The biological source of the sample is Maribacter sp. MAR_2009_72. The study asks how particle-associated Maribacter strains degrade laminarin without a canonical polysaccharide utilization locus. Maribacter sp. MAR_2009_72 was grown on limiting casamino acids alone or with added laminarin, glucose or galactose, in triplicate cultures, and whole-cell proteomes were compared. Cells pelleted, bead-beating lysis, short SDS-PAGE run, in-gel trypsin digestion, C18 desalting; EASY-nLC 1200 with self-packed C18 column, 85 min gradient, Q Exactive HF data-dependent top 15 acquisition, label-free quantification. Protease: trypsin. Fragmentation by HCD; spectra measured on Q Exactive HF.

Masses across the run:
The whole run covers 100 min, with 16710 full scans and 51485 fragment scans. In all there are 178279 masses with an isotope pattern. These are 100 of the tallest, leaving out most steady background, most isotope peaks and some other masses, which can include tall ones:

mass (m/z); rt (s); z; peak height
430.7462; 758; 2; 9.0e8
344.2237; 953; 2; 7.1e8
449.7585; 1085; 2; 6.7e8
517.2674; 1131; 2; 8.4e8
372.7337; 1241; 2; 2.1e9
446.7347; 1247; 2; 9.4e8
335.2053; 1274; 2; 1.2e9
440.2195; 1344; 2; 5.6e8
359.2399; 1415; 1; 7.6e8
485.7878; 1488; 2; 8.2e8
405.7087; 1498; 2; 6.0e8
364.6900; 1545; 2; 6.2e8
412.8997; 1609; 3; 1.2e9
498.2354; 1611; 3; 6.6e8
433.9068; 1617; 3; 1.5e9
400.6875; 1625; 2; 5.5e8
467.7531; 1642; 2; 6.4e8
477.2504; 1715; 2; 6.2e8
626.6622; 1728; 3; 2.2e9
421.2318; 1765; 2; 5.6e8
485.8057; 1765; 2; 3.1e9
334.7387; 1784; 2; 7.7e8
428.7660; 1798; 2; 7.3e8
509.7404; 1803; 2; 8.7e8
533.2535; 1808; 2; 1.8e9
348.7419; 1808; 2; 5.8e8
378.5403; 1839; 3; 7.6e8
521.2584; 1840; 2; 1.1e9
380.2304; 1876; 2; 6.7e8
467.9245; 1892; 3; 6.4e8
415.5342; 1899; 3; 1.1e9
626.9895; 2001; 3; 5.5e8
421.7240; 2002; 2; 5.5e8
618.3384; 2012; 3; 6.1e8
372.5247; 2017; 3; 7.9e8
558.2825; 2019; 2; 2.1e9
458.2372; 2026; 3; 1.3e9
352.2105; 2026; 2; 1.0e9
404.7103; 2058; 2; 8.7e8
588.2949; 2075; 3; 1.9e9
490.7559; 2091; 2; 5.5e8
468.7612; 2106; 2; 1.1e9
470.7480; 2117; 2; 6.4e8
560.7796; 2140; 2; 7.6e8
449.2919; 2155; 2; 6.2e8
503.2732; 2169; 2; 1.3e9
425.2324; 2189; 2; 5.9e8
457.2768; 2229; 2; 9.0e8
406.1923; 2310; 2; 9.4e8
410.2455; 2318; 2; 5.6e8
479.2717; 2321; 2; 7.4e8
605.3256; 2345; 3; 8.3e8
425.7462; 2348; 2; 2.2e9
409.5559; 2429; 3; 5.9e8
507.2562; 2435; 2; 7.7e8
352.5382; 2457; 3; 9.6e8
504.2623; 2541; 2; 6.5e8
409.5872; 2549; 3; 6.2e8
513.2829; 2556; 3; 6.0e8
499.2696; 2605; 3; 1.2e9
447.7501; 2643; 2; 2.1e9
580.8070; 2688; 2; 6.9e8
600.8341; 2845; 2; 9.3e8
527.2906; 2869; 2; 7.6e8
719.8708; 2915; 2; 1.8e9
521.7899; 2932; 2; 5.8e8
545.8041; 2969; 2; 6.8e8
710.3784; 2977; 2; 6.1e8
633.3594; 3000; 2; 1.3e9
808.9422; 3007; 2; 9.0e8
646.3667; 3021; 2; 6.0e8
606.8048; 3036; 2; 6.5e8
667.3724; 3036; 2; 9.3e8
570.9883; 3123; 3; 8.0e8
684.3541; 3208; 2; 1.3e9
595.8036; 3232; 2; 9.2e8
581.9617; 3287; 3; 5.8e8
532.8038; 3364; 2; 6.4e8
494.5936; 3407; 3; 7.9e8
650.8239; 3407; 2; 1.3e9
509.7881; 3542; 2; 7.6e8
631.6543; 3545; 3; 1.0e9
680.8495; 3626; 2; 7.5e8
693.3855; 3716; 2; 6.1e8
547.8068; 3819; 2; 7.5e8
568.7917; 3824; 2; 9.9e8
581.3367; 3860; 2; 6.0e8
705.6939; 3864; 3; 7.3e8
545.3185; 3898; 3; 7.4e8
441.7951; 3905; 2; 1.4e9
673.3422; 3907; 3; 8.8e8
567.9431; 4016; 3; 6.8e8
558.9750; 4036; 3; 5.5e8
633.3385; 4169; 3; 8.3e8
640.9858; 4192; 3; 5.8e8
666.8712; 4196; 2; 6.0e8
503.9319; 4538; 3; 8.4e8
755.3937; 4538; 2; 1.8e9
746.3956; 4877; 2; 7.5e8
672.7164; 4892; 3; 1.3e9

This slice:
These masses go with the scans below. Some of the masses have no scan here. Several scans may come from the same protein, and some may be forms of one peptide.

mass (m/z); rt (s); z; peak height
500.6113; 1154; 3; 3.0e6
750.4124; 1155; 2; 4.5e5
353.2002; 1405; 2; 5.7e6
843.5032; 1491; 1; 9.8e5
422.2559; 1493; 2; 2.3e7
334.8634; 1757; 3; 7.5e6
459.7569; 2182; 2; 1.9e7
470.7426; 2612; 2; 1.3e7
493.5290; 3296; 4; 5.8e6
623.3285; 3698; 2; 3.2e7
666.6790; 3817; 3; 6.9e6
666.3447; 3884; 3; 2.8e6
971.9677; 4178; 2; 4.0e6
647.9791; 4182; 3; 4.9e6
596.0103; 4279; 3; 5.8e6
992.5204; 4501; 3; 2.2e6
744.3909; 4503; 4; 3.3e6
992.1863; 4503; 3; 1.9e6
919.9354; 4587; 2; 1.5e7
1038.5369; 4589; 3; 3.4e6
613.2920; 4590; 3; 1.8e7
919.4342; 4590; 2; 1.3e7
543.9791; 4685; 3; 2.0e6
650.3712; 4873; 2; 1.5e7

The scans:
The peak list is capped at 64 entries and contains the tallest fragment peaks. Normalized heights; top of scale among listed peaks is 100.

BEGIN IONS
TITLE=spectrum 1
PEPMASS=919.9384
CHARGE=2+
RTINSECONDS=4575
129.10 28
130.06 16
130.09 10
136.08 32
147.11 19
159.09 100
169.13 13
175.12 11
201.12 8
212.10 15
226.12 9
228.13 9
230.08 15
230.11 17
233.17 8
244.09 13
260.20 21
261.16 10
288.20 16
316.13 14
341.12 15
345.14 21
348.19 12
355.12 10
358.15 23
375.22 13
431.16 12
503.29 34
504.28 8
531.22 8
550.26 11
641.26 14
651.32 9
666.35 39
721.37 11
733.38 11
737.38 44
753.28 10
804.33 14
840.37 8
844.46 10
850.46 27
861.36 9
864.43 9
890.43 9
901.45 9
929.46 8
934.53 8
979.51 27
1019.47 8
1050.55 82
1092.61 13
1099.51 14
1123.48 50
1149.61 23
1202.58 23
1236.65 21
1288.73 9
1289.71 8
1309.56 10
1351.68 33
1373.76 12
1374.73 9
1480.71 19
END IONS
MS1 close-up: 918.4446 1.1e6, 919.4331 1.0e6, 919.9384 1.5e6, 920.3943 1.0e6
Annotation:
| m/z | ion |
|---|---|
| 147.11 | y1 |
| 260.20 | y2 |
| 375.22 | y3 |
| 503.29 | y5 |
| 666.35 | y6 |
| 737.38 | y7 |
| 850.46 | y8 |
| 979.51 | y9 |
| 1050.55 | y10 |
| 1149.61 | y11 |
| 1236.65 | y12 |
| 1351.68 | y13 |
| 1480.71 | y14 |
| 358.15 | b3 |
| 129.10 | y1-H2O |
| 130.09 | y1-NH3 |
| 341.12 | b3-NH3 |
| 244.09 | GAD internal |
| 316.13 | WE internal |
| 348.19 | LAY internal |
| 431.16 | WED internal |
| 136.08 | imm Y |
| 159.09 | imm W |
ID: GNWEDSVAELAYGADLK picked at isotope +1
Probability: 99%
Lower-ranked matches: none found

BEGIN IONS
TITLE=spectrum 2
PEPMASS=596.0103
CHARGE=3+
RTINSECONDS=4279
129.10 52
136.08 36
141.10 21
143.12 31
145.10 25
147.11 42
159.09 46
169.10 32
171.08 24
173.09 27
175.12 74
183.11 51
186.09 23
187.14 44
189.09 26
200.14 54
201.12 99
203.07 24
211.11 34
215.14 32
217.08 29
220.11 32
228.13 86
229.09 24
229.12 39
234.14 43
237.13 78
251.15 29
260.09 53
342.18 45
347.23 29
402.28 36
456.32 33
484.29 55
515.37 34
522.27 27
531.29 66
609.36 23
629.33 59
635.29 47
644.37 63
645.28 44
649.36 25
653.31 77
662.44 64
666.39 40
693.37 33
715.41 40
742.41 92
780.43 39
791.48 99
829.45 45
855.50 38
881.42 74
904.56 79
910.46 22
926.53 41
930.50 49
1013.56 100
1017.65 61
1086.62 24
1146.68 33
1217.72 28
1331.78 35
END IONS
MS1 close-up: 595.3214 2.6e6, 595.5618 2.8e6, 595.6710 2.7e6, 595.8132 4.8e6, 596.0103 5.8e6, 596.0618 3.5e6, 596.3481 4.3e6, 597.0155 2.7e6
Annotation:
| m/z | ion |
|---|---|
| 175.12 | y1 |
| 402.28 | y3 |
| 515.37 | y4 |
| 662.44 | y5 |
| 791.48 | y6 |
| 904.56 | y7 |
| 1017.65 | y8 |
| 1146.68 | y9 |
| 1217.72 | y10 |
| 609.36 | y10^2+ |
| 1331.78 | y11 |
| 666.39 | y11^2+ |
| 228.13 | b2 |
| 342.18 | b3 |
| 211.11 | b2-NH3 |
| 200.14 | a2 |
ID: LNNLNAEILEFIVKR
Probability: 50%
Lower-ranked matches: LNNLNAELLEFIVKR, probability 50%
From: Trk system potassium uptake protein TrkA (SAMN05192540_0316, A0A1H4JFT8, Maribacter dokdonensis)

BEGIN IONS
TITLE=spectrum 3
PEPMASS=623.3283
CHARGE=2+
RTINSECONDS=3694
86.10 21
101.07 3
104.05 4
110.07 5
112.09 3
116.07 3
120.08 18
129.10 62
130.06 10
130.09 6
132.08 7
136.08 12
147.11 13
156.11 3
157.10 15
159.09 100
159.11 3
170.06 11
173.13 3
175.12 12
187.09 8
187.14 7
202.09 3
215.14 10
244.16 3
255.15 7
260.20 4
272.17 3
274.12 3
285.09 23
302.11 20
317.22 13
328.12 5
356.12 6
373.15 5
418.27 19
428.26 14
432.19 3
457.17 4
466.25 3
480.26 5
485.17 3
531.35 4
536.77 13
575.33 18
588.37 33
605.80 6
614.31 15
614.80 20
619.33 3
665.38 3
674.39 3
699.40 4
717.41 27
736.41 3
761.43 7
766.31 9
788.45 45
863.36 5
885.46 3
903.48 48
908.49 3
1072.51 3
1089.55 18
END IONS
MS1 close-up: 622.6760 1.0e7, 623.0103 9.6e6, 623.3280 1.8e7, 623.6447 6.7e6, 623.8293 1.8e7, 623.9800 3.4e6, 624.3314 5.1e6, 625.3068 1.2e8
Annotation:
| m/z | ion |
|---|---|
| 147.11 | y1 |
| 260.20 | y2 |
| 317.22 | y3 |
| 418.27 | y4 |
| 531.35 | y5 |
| 588.37 | y6 |
| 717.41 | y7 |
| 788.45 | y8 |
| 903.48 | y9 |
| 1089.55 | y10 |
| 157.10 | b2 |
| 130.09 | y1-NH3 |
| 699.40 | y7-H2O |
| 885.46 | y9-H2O |
| 536.77 | y10-NH3^2+ |
| 129.10 | a2 |
| 187.14 | LT-CO internal |
| 215.14 | LT internal |
| 274.12 | WD-CO internal |
| 302.11 | WD internal |
| 373.15 | WDA internal |
| 86.10 | imm L/I |
| 159.09 | imm W |
ID: GVWDAEGLTGLK
Probability: 99%
Lower-ranked matches: none found

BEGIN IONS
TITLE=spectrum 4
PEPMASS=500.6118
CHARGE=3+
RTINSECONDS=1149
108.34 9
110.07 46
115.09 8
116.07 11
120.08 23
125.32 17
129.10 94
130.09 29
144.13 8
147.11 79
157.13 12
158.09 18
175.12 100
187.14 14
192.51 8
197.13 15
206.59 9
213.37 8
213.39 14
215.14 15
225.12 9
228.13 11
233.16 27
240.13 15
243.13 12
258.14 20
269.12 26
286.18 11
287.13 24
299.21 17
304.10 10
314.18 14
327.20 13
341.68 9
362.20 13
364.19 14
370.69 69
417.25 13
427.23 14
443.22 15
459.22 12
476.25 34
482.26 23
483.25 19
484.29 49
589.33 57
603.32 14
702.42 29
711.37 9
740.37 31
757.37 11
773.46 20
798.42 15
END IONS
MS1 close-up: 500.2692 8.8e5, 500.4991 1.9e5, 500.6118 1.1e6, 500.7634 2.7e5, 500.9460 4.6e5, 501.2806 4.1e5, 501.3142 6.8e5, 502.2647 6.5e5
Annotation:
| m/z | ion |
|---|---|
| 147.11 | y1 |
| 362.20 | y3 |
| 476.25 | y4 |
| 589.33 | y5 |
| 702.42 | y6 |
| 773.46 | y7 |
| 364.19 | b6^2+ |
| 798.42 | b7 |
| 129.10 | y1-H2O |
| 130.09 | y1-NH3 |
| 116.07 | y2-NH3^2+ |
| 459.22 | y4-NH3 |
| 443.22 | INNT internal |
ID: LKNNQEAIINNTK
Probability: 95%
Lower-ranked matches: none found

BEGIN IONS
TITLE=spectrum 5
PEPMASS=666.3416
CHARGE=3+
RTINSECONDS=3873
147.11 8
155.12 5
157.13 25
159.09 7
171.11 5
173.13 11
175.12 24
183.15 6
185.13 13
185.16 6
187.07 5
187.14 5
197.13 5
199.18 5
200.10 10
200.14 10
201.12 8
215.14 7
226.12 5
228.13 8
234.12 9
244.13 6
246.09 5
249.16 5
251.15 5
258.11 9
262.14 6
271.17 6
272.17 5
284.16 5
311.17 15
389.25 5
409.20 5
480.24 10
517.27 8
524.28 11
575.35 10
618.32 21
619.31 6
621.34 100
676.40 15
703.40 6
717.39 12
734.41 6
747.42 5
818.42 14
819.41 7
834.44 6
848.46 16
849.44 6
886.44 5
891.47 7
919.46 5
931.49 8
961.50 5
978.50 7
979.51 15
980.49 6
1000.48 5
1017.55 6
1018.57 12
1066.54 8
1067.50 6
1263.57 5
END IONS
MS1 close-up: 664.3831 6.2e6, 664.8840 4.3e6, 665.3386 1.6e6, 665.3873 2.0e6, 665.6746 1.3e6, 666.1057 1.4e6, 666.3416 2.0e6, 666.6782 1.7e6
Annotation:
| m/z | ion |
|---|---|
| 175.12 | y1 |
| 524.28 | y4 |
| 621.34 | y5 |
| 311.17 | y5^2+ |
| 734.41 | y6 |
| 848.46 | y7 |
| 979.51 | y8 |
| 1066.54 | y9 |
| 185.13 | b2 |
| 818.42 | b7 |
| 931.49 | b8 |
| 717.39 | y6-NH3 |
| 961.50 | y8-H2O |
| 157.13 | a2 |
| 173.13 | IS-CO internal |
| 200.14 | NI-CO internal |
| 201.12 | IS internal |
| 228.13 | NI internal |
| 244.13 | DK internal |
| 246.09 | MN internal |
| 284.16 | PSV internal |
ID: ALEDKFNISMNIPSVYR
Probability: 99%
Lower-ranked matches: none found

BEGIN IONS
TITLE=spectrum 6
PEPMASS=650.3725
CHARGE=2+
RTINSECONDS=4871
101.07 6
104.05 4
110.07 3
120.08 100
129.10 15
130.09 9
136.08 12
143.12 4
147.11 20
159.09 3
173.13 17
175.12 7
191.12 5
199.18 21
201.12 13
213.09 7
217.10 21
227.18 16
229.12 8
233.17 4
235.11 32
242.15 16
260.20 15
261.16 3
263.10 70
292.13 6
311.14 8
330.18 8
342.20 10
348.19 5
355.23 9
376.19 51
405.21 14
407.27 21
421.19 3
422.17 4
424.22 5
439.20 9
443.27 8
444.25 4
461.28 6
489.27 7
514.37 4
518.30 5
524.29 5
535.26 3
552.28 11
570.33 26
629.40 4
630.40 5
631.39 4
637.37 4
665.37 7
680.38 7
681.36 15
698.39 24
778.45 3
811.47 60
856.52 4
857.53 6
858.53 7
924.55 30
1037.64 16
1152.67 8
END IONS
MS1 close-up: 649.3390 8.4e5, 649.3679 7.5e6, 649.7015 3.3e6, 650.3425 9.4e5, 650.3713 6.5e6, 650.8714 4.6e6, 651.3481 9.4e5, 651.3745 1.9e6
Annotation:
| m/z | ion |
|---|---|
| 147.11 | y1 |
| 260.20 | y2 |
| 407.27 | y3 |
| 570.33 | y4 |
| 698.39 | y5 |
| 811.47 | y6 |
| 924.55 | y7 |
| 1037.64 | y8 |
| 1152.67 | y9 |
| 263.10 | b2 |
| 376.19 | b3 |
| 489.27 | b4 |
| 129.10 | y1-H2O |
| 130.09 | y1-NH3 |
| 681.36 | y5-NH3 |
| 235.11 | a2 |
| 348.19 | a3 |
| 461.28 | a4 |
| 199.18 | LL-CO internal |
| 201.12 | DL-CO internal |
| 227.18 | LL internal |
| 229.12 | DL internal |
| 233.17 | FL-CO internal |
| 242.15 | IQ internal |
| 261.16 | FL internal |
| 292.13 | QY internal |
| 311.14 | YF internal |
| 342.20 | DLL internal |
| 355.23 | LIQ internal |
| 405.21 | IQY internal |
| 424.22 | YFL internal |
| 439.20 | QYF internal |
| 518.30 | LIQY internal |
| 552.28 | IQYF internal |
| 101.07 | imm Q |
| 120.08 | imm F |
| 136.08 | imm Y |
ID: FDLLIQYFLK
Probability: 99%
Lower-ranked matches: none found

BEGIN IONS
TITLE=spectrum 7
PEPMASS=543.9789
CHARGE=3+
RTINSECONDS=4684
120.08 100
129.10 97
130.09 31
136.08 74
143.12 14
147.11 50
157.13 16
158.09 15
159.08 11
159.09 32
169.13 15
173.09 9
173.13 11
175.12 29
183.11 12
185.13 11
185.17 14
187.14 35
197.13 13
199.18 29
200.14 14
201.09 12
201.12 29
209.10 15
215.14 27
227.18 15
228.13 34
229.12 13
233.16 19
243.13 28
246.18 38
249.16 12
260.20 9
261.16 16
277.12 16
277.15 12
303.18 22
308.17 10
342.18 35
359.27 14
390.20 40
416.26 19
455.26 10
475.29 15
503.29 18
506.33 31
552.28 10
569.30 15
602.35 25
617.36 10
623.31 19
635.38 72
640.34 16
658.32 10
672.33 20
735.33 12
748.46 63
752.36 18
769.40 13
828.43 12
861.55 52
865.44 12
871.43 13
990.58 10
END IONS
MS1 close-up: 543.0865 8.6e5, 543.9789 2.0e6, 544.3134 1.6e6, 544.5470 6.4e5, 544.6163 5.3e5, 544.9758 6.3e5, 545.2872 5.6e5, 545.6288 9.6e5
Annotation:
| m/z | ion |
|---|---|
| 147.11 | y1 |
| 246.18 | y2 |
| 359.27 | y3 |
| 506.33 | y4 |
| 635.38 | y5 |
| 748.46 | y6 |
| 861.55 | y7 |
| 990.58 | y8 |
| 228.13 | b2 |
| 342.18 | b3 |
| 455.26 | b4 |
| 569.30 | b5 |
| 640.34 | b6 |
| 129.10 | y1-H2O |
| 130.09 | y1-NH3 |
| 617.36 | y5-H2O |
| 552.28 | b5-NH3 |
| 623.31 | b6-NH3 |
| 752.36 | b7-NH3 |
| 865.44 | b8-NH3 |
| 200.14 | a2 |
| 173.09 | AE-CO internal |
| 199.18 | IL-CO internal |
| 201.09 | AE internal |
| 215.14 | EI-CO internal |
| 227.18 | IL internal |
| 233.16 | FI-CO internal |
| 243.13 | EI internal |
| 261.16 | FI internal |
| 277.12 | EF internal |
| 390.20 | LEF internal |
| 503.29 | ILEF internal |
| 120.08 | imm F |
ID: LNNLNAEILEFIVK
Probability: 50%
Lower-ranked matches: LNNLNAELLEFIVK, probability 50%
From: Trk system potassium uptake protein TrkA (SAMN05192540_0316, A0A1H4JFT8, Maribacter dokdonensis)

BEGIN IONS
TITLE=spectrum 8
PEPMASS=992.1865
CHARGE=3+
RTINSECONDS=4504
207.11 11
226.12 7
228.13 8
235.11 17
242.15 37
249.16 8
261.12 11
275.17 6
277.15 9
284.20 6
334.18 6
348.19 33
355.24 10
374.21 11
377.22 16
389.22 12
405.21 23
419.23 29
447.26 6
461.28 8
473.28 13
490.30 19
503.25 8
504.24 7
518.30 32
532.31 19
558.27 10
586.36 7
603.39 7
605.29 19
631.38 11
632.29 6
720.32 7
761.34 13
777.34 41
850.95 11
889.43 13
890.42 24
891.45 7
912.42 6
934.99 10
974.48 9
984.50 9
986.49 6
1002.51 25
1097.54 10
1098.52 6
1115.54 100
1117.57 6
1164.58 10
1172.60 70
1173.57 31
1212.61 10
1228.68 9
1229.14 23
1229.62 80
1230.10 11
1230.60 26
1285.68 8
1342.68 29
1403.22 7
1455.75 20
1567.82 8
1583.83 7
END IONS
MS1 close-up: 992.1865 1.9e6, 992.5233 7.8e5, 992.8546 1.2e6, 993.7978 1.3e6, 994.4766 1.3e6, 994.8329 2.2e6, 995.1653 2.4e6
Annotation:
| m/z | ion |
|---|---|
| 275.17 | y3 |
| 389.22 | y4 |
| 504.24 | y5 |
| 605.29 | y6 |
| 720.32 | y7 |
| 777.34 | y8 |
| 890.42 | y9 |
| 1115.54 | y11 |
| 558.27 | y11^2+ |
| 1342.68 | y13 |
| 1455.75 | y14 |
| 1583.83 | y15 |
| 1172.60 | y21^2+ |
| 1229.14 | y22^2+ |
| 1285.68 | y23^2+ |
| 242.15 | b3 |
| 405.21 | b4 |
| 518.30 | b5 |
| 631.38 | b6 |
| 1098.52 | y11-NH3 |
| 377.22 | a4 |
| 490.30 | a5 |
| 603.39 | a6 |
| 207.11 | AY-CO internal |
| 226.12 | PQ internal |
| 228.13 | LN internal |
| 235.11 | AY internal |
| 249.16 | YL-CO internal |
| 261.12 | PY internal |
| 277.15 | YL internal |
| 334.18 | VAY internal |
| 348.19 | AYL internal |
| 374.21 | LPY internal |
| 447.26 | VAYL internal |
| 461.28 | AYLL internal |
| 503.25 | PYIE internal |
| 632.29 | PYIEE internal |
| 761.34 | PYIEEE internal |
ID: AVAYLLPYIEEEKLLNPQIGDTDNAGK
Probability: 99%
Lower-ranked matches: none found

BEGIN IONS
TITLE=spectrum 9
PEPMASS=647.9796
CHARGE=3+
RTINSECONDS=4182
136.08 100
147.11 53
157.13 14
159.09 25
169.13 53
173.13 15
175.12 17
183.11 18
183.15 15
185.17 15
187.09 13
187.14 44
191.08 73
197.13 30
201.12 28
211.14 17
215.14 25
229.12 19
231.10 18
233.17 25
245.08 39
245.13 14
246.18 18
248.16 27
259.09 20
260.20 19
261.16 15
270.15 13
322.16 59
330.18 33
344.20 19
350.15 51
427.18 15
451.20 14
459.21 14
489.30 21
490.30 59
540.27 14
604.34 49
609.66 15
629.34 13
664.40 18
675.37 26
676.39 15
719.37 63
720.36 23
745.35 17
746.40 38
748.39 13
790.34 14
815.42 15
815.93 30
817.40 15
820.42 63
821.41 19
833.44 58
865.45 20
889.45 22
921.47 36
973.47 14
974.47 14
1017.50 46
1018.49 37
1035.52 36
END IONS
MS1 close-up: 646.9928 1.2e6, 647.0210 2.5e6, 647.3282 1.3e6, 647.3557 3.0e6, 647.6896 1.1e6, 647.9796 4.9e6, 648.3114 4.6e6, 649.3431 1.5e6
Annotation:
| m/z | ion |
|---|---|
| 147.11 | y1 |
| 246.18 | y2 |
| 197.13 | y3^2+ |
| 490.30 | y4 |
| 604.34 | y5 |
| 719.37 | y6 |
| 820.42 | y7 |
| 921.47 | y8 |
| 1035.52 | y9 |
| 350.15 | b2 |
| 451.20 | b3 |
| 1017.50 | y9-H2O |
| 1018.49 | y9-NH3 |
| 790.34 | b6-H2O |
| 322.16 | a2 |
| 187.14 | TI-CO internal |
| 201.12 | ID-CO internal |
| 215.14 | TI internal |
| 229.12 | ID internal |
| 245.08 | DE internal |
| 245.13 | PF internal |
| 344.20 | PFV internal |
| 459.21 | TIDE internal |
| 136.08 | imm Y |
| 159.09 | imm W |
ID: YWTIDEVNTTDNPFVK
Probability: 99%
Lower-ranked matches: none found

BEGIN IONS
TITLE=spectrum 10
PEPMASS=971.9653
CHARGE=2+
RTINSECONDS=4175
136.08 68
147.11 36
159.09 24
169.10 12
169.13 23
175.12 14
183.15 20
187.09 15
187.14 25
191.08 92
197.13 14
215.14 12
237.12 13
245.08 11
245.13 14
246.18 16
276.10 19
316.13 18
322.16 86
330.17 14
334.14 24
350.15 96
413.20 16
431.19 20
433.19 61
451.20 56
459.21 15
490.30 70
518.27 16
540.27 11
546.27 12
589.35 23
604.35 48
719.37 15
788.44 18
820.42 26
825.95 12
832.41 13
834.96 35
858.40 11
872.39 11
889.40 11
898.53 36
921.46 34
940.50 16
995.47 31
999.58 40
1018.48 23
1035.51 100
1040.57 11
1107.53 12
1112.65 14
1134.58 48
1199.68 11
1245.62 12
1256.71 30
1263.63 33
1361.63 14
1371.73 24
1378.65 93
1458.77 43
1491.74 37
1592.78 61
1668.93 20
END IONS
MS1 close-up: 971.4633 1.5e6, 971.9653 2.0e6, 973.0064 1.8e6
Annotation:
| m/z | ion |
|---|---|
| 147.11 | y1 |
| 246.18 | y2 |
| 490.30 | y4 |
| 604.35 | y5 |
| 719.37 | y6 |
| 820.42 | y7 |
| 921.46 | y8 |
| 1035.51 | y9 |
| 1134.58 | y10 |
| 1263.63 | y11 |
| 1378.65 | y12 |
| 1491.74 | y13 |
| 1592.78 | y14 |
| 350.15 | b2 |
| 451.20 | b3 |
| 1018.48 | y9-NH3 |
| 1245.62 | y11-H2O |
| 1361.63 | y12-NH3 |
| 433.19 | b3-H2O |
| 546.27 | b4-H2O |
| 322.16 | a2 |
| 187.14 | TI-CO internal |
| 197.13 | TI-H2O internal |
| 215.14 | TI internal |
| 245.08 | DE internal |
| 245.13 | PF internal |
| 330.17 | TID internal |
| 459.21 | TIDE internal |
| 136.08 | imm Y |
| 159.09 | imm W |
ID: YWTIDEVNTTDNPFVK picked at isotope +1
Probability: 99%
Lower-ranked matches: none found

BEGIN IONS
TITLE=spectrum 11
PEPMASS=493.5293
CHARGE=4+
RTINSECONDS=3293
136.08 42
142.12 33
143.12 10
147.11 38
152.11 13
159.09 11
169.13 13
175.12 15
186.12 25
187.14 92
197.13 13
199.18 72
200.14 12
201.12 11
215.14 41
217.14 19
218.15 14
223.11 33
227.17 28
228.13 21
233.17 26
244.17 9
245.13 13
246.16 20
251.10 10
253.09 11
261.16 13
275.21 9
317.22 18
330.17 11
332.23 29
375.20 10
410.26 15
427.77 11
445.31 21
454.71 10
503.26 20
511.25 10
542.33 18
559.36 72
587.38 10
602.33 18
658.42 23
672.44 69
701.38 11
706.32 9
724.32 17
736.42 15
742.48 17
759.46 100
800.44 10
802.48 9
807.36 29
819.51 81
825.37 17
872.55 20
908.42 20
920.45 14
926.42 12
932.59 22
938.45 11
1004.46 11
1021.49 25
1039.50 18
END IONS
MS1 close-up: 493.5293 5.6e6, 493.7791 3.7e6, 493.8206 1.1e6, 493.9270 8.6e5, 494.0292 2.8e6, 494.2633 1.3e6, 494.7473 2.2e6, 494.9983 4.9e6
Annotation:
| m/z | ion |
|---|---|
| 147.11 | y1 |
| 275.21 | y2 |
| 332.23 | y3 |
| 445.31 | y4 |
| 559.36 | y5 |
| 672.44 | y6 |
| 819.51 | y7 |
| 410.26 | y7^2+ |
| 932.59 | y8 |
| 215.14 | b2 |
| 938.45 | b8 |
| 1039.50 | b9 |
| 542.33 | y5-NH3 |
| 802.48 | y7-NH3 |
| 197.13 | b2-H2O |
| 920.45 | b8-H2O |
| 1021.49 | b9-H2O |
| 511.25 | b9-H2O^2+ |
| 187.14 | a2 |
| 186.12 | GK internal |
| 200.14 | LN-CO internal |
| 228.13 | LN internal |
| 233.17 | LF-CO internal |
| 253.09 | DH internal |
| 261.16 | LF internal |
| 330.17 | TID internal |
| 375.20 | FLN internal |
ID: LTIDHQETTLFLNLGKK
Probability: 99%
Lower-ranked matches: none found

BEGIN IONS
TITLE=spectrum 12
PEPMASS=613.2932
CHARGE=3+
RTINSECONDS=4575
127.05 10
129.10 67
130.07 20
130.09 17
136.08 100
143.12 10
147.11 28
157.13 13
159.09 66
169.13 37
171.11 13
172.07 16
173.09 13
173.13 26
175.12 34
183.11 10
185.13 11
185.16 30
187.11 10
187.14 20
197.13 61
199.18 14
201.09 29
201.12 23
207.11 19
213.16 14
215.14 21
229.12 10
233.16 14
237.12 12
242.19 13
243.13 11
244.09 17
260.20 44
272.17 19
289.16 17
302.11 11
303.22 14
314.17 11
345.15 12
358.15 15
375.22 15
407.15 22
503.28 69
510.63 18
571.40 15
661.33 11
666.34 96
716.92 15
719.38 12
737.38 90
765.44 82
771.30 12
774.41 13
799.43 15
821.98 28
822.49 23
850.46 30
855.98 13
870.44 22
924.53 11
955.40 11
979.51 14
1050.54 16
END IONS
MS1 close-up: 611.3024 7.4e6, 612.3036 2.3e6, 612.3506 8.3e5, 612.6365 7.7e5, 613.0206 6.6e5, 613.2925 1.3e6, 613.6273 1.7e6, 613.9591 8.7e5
Annotation:
| m/z | ion |
|---|---|
| 147.11 | y1 |
| 260.20 | y2 |
| 375.22 | y3 |
| 503.28 | y5 |
| 666.34 | y6 |
| 737.38 | y7 |
| 850.46 | y8 |
| 979.51 | y9 |
| 1050.54 | y10 |
| 172.07 | b2 |
| 358.15 | b3 |
| 129.10 | y1-H2O |
| 130.09 | y1-NH3 |
| 242.19 | y2-H2O |
| 719.38 | y7-H2O |
| 771.30 | b7-NH3 |
| 244.09 | GAD internal |
| 314.17 | AEL internal |
| 407.15 | YGAD internal |
| 136.08 | imm Y |
| 159.09 | imm W |
ID: GNWEDSVAELAYGADLK
Probability: 99%
Lower-ranked matches: none found

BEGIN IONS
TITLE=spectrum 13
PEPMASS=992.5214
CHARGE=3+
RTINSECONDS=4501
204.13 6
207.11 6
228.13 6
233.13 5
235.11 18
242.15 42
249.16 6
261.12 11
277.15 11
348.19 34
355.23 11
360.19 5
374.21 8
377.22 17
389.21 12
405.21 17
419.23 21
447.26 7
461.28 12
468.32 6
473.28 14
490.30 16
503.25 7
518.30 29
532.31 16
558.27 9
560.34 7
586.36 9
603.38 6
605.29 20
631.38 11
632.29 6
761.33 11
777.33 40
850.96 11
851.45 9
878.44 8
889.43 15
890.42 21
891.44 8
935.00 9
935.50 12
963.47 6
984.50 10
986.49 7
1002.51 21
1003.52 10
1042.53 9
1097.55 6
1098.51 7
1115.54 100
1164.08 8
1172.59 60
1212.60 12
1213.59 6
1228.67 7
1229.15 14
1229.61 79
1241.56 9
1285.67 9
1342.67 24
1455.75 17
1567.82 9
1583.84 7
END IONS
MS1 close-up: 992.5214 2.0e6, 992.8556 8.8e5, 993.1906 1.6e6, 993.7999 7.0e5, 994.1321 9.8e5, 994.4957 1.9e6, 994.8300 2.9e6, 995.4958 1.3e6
Annotation:
| m/z | ion |
|---|---|
| 204.13 | y2 |
| 389.21 | y4 |
| 605.29 | y6 |
| 777.33 | y8 |
| 890.42 | y9 |
| 1115.54 | y11 |
| 558.27 | y11^2+ |
| 1342.67 | y13 |
| 1455.75 | y14 |
| 1583.84 | y15 |
| 1042.53 | y19^2+ |
| 1172.59 | y21^2+ |
| 1229.15 | y22^2+ |
| 1285.67 | y23^2+ |
| 242.15 | b3 |
| 405.21 | b4 |
| 518.30 | b5 |
| 631.38 | b6 |
| 1098.51 | y11-NH3 |
| 1164.08 | y21-NH3^2+ |
| 377.22 | a4 |
| 490.30 | a5 |
| 603.38 | a6 |
| 207.11 | AY-CO internal |
| 228.13 | LN internal |
| 233.13 | PY-CO internal |
| 235.11 | AY internal |
| 249.16 | YL-CO internal |
| 261.12 | PY internal |
| 277.15 | YL internal |
| 348.19 | AYL internal |
| 374.21 | LPY internal |
| 447.26 | VAYL internal |
| 461.28 | AYLL internal |
| 503.25 | PYIE internal |
| 761.33 | PYIEEE internal |
ID: AVAYLLPYIEEEKLLNPQIGDTDNAGK picked at isotope +1
Probability: 99%
Lower-ranked matches: none found

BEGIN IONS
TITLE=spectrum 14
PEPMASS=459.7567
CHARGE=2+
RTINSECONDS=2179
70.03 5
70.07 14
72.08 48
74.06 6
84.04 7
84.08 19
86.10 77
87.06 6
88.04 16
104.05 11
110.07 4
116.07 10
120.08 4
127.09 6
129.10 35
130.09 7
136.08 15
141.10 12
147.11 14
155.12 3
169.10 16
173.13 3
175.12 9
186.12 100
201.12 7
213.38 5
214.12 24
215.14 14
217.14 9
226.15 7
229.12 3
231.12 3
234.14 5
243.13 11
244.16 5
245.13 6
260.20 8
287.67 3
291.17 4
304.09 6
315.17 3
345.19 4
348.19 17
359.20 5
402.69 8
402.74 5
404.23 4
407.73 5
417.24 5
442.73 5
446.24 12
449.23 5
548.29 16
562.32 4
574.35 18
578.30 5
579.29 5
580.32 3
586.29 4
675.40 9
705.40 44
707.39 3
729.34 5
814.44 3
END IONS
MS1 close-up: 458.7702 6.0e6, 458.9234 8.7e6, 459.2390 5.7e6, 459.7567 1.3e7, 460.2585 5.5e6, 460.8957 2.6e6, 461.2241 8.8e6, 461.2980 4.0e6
Annotation:
| m/z | ion |
|---|---|
| 147.11 | y1 |
| 234.14 | y2 |
| 291.17 | y3 |
| 348.19 | y4 |
| 574.35 | y6 |
| 705.40 | y7 |
| 402.74 | y8^2+ |
| 214.12 | b2 |
| 129.10 | y1-H2O |
| 130.09 | y1-NH3 |
| 87.06 | a1 |
| 186.12 | a2 |
| 217.14 | MI-CO internal |
| 245.13 | MI internal |
| 315.17 | LGGS internal |
| 72.08 | imm V |
| 84.08 | imm K-NH3 |
| 86.10 | imm L/I |
| 104.05 | imm M |
ID: NVMILGGSK
Probability: 99%
Lower-ranked matches: none found
From: Trk system potassium uptake protein TrkA (SAMN05192540_0316, A0A1H4JFT8, Maribacter dokdonensis)

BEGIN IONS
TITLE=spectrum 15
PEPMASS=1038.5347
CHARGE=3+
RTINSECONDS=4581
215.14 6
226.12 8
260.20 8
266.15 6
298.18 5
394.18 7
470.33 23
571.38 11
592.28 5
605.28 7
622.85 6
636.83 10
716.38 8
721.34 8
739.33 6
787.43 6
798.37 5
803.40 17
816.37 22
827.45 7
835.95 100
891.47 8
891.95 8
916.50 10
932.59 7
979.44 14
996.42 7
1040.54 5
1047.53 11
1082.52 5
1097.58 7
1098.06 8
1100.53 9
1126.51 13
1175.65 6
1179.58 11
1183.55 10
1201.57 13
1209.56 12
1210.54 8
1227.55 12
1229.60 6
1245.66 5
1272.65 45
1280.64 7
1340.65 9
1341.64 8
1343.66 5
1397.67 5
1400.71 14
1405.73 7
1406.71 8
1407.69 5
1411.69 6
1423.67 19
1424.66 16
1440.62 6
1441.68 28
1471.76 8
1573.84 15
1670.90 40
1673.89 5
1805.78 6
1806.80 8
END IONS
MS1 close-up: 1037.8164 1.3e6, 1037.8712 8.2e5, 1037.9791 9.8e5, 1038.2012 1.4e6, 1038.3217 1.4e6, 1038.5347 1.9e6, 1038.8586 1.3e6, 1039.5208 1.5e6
Annotation:
| m/z | ion |
|---|---|
| 260.20 | y2 |
| 470.33 | y4 |
| 571.38 | y5 |
| 932.59 | y8 |
| 1175.65 | y10 |
| 1573.84 | y14 |
| 787.43 | y14^2+ |
| 1670.90 | y15 |
| 835.95 | y15^2+ |
| 816.37 | b7 |
| 979.44 | b8 |
| 1126.51 | b9 |
| 1227.55 | b10 |
| 1340.65 | b11 |
| 1441.68 | b12 |
| 721.34 | b12^2+ |
| 827.45 | y15-NH3^2+ |
| 226.12 | b2-H2O |
| 798.37 | b7-H2O |
| 1209.56 | b10-H2O |
| 1210.54 | b10-NH3 |
| 605.28 | b10-H2O^2+ |
| 1423.67 | b12-H2O |
| 1424.66 | b12-NH3 |
| 215.14 | TL internal |
| 266.15 | PPA internal |
ID: KDDEQTVYFTLTPPATENETFITPILK picked at isotope +2
Probability: 90%
Lower-ranked matches: none found

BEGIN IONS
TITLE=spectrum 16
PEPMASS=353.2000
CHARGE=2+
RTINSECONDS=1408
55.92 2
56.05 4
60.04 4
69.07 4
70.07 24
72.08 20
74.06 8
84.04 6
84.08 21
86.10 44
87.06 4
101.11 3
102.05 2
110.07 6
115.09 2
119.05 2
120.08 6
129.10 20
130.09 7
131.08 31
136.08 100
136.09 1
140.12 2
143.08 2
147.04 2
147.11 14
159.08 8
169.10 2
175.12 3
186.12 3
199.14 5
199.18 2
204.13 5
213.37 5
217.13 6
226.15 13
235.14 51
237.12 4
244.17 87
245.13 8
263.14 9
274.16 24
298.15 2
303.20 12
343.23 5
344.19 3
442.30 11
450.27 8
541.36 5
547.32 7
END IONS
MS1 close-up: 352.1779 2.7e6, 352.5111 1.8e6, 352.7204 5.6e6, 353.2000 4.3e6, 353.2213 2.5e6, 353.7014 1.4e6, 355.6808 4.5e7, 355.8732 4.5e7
Annotation:
| m/z | ion |
|---|---|
| 147.11 | y1 |
| 204.13 | y2 |
| 303.20 | y3 |
| 450.27 | y4 |
| 547.32 | y5 |
| 274.16 | y5^2+ |
| 159.08 | b2 |
| 129.10 | y1-H2O |
| 130.09 | y1-NH3 |
| 186.12 | y2-H2O |
| 60.04 | a1 |
| 131.08 | a2 |
| 344.19 | precursor-H2O^2+ |
| 70.07 | imm P |
| 72.08 | imm V |
| 84.08 | imm K-NH3 |
| 101.11 | imm K |
| 120.08 | imm F |
ID: SAPFVGK
Probability: 99%
Lower-ranked matches: none found
From: Trk system potassium uptake protein TrkA (SAMN05192540_0316, A0A1H4JFT8, Maribacter dokdonensis)

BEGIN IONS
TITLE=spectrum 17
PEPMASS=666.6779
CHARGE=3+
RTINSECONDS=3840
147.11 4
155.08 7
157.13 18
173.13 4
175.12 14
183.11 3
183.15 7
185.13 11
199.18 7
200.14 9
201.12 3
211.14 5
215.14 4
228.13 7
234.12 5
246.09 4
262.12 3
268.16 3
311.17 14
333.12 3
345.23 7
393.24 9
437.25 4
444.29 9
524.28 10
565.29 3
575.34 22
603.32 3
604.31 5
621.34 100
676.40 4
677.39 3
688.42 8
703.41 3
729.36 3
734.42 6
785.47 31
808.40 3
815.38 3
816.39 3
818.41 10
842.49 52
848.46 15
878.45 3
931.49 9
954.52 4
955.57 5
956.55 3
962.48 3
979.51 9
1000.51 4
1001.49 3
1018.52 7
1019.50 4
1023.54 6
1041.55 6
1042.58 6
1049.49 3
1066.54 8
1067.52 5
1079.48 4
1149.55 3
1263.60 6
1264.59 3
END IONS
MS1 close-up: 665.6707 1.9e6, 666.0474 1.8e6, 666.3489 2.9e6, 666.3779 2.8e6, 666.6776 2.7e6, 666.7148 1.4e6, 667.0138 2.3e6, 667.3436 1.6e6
Annotation:
| m/z | ion |
|---|---|
| 175.12 | y1 |
| 437.25 | y3 |
| 524.28 | y4 |
| 621.34 | y5 |
| 311.17 | y5^2+ |
| 734.42 | y6 |
| 848.46 | y7 |
| 979.51 | y8 |
| 1066.54 | y9 |
| 185.13 | b2 |
| 818.41 | b7 |
| 931.49 | b8 |
| 1018.52 | b9 |
| 1149.55 | b10 |
| 1263.60 | b11 |
| 604.31 | y5-NH3 |
| 962.48 | y8-NH3 |
| 1000.51 | b9-H2O |
| 1001.49 | b9-NH3 |
| 157.13 | a2 |
| 173.13 | IS-CO internal |
| 183.11 | IS-H2O internal |
| 183.15 | IP-CO internal |
| 200.14 | NI-CO internal |
| 201.12 | IS internal |
| 211.14 | IP internal |
| 228.13 | NI internal |
| 234.12 | FN-CO internal |
| 246.09 | MN internal |
| 262.12 | FN internal |
| 333.12 | SMN internal |
ID: ALEDKFNISMNIPSVYR picked at isotope +1
Probability: 99%
Lower-ranked matches: none found

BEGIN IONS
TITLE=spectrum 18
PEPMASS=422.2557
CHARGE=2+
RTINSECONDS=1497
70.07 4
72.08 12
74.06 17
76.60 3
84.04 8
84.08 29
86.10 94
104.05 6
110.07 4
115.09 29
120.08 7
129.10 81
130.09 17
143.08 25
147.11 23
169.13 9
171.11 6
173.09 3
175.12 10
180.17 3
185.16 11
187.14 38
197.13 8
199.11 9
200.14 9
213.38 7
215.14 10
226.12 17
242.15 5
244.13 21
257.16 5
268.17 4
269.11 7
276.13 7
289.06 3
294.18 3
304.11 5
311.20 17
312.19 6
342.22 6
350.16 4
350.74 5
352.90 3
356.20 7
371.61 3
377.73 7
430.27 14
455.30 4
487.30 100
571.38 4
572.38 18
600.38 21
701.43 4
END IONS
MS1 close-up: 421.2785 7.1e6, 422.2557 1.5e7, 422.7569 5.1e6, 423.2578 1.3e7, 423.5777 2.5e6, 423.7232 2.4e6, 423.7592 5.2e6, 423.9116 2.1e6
Annotation:
| m/z | ion |
|---|---|
| 175.12 | y1 |
| 430.27 | y4 |
| 487.30 | y5 |
| 600.38 | y6 |
| 701.43 | y7 |
| 143.08 | b2 |
| 244.13 | b3 |
| 257.16 | y2-NH3 |
| 342.22 | y7-H2O^2+ |
| 377.73 | y8-H2O^2+ |
| 226.12 | b3-H2O |
| 115.09 | a2 |
| 171.11 | IG internal |
| 173.09 | AT internal |
| 187.14 | TI-CO internal |
| 197.13 | TI-H2O internal |
| 215.14 | TI internal |
| 72.08 | imm V |
| 74.06 | imm T |
| 86.10 | imm L/I |
ID: AATIGGVVR
Probability: 85%
Lower-ranked matches: none found
From: Trk system potassium uptake protein TrkA (SAMN05192540_0316, A0A1H4JFT8, Maribacter dokdonensis)

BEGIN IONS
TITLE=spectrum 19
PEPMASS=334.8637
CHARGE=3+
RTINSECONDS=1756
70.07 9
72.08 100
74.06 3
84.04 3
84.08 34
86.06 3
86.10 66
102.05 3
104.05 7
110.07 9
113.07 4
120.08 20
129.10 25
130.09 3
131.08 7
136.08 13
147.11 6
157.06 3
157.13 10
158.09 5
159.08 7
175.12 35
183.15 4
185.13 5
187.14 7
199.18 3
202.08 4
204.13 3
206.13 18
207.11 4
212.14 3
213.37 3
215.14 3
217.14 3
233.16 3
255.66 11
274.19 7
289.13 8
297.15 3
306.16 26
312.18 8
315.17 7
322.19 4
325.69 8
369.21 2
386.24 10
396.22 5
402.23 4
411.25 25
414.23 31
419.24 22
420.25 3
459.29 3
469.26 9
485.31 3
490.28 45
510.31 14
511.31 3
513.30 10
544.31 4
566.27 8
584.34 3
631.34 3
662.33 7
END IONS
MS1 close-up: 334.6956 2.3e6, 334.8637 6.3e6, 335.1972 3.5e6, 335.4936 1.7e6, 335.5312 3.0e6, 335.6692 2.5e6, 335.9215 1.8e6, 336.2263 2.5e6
Annotation:
| m/z | ion |
|---|---|
| 175.12 | y1 |
| 306.16 | y2 |
| 419.24 | y3 |
| 490.28 | y4 |
| 315.17 | b3 |
| 414.23 | b4 |
| 513.30 | b5 |
| 584.34 | b6 |
| 158.09 | y1-NH3 |
| 289.13 | y2-NH3 |
| 297.15 | b3-H2O |
| 396.22 | b4-H2O |
| 386.24 | a4 |
| 485.31 | a5 |
| 157.13 | AL-CO internal |
| 185.13 | AL internal |
| 72.08 | imm V |
| 84.04 | imm E-H2O |
| 84.08 | imm K-NH3 |
| 86.10 | imm L/I |
| 102.05 | imm E |
| 104.05 | imm M |
ID: KGEVVALMR
Probability: 99%
Lower-ranked matches: none found
From: Trk system potassium uptake protein TrkA (SAMN05192540_0316, A0A1H4JFT8, Maribacter dokdonensis)

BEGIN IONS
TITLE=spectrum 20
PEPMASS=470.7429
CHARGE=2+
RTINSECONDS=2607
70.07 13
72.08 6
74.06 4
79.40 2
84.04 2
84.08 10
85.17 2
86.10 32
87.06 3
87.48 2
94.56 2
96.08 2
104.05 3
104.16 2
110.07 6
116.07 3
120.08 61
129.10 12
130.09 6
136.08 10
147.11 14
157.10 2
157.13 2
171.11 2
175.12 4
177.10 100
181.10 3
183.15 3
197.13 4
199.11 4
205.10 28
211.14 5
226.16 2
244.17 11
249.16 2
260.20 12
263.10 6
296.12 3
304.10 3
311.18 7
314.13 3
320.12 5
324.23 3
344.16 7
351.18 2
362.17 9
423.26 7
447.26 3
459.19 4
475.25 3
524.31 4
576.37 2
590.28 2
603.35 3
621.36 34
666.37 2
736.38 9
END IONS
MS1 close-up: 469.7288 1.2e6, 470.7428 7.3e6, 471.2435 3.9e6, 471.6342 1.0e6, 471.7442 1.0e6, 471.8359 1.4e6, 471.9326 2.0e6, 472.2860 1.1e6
Annotation:
| m/z | ion |
|---|---|
| 147.11 | y1 |
| 260.20 | y2 |
| 423.26 | y3 |
| 524.31 | y4 |
| 621.36 | y5 |
| 311.18 | y5^2+ |
| 736.38 | y6 |
| 205.10 | b2 |
| 320.12 | b3 |
| 129.10 | y1-H2O |
| 130.09 | y1-NH3 |
| 603.35 | y5-H2O |
| 177.10 | a2 |
| 171.11 | PT-CO internal |
| 181.10 | PT-H2O internal |
| 199.11 | PT internal |
| 263.10 | FD internal |
| 296.12 | DPT-H2O internal |
| 314.13 | DPT internal |
| 344.16 | PTY-H2O internal |
| 362.17 | PTY internal |
| 475.25 | PTYL internal |
| 70.07 | imm P |
| 74.06 | imm T |
| 84.08 | imm K-NH3 |
| 86.10 | imm L/I |
| 120.08 | imm F |
| 136.08 | imm Y |
ID: GFDPTYLK
Probability: 99%
Lower-ranked matches: none found

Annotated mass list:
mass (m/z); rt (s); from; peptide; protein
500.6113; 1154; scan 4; LKNNQEAIINNTK; -
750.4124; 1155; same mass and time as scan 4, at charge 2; LKNNQEAIINNTK; -
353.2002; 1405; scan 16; SAPFVGK; Trk system potassium uptake protein TrkA (A0A1H4JFT8)
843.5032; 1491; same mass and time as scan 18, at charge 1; AATIGGVVR; Trk system potassium uptake protein TrkA (A0A1H4JFT8)
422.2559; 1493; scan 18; AATIGGVVR; Trk system potassium uptake protein TrkA (A0A1H4JFT8)
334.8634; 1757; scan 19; KGEVVALMR; Trk system potassium uptake protein TrkA (A0A1H4JFT8)
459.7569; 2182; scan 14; NVMILGGSK; Trk system potassium uptake protein TrkA (A0A1H4JFT8)
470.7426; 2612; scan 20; GFDPTYLK; -
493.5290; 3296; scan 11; LTIDHQETTLFLNLGKK; -
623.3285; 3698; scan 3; GVWDAEGLTGLK; -
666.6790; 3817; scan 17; ALEDKFNISMNIPSVYR picked at isotope +1; -
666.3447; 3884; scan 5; ALEDKFNISMNIPSVYR; -
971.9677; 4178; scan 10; YWTIDEVNTTDNPFVK picked at isotope +1; -
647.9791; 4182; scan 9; YWTIDEVNTTDNPFVK; -
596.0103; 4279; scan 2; LNNLNAEILEFIVKR (I or L uncertain); Trk system potassium uptake protein TrkA (A0A1H4JFT8)
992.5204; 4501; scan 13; AVAYLLPYIEEEKLLNPQIGDTDNAGK picked at isotope +1; -
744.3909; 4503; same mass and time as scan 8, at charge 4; AVAYLLPYIEEEKLLNPQIGDTDNAGK; -
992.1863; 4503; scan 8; AVAYLLPYIEEEKLLNPQIGDTDNAGK; -
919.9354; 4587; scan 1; GNWEDSVAELAYGADLK picked at isotope +1; -
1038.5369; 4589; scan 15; KDDEQTVYFTLTPPATENETFITPILK picked at isotope +2; -
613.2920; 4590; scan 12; GNWEDSVAELAYGADLK; -
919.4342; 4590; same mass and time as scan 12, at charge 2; GNWEDSVAELAYGADLK; -
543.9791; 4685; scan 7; LNNLNAEILEFIVK (I or L uncertain); Trk system potassium uptake protein TrkA (A0A1H4JFT8)
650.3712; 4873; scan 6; FDLLIQYFLK; -

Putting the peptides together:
- Scans 2, 7, 14, 16, 18 and 19: 6 peptides of Trk system potassium uptake protein TrkA (SAMN05192540_0316, A0A1H4JFT8, Maribacter dokdonensis). These scans cover residues 161-167, 234-242, 365-388 and 405-413 of its 449 residues.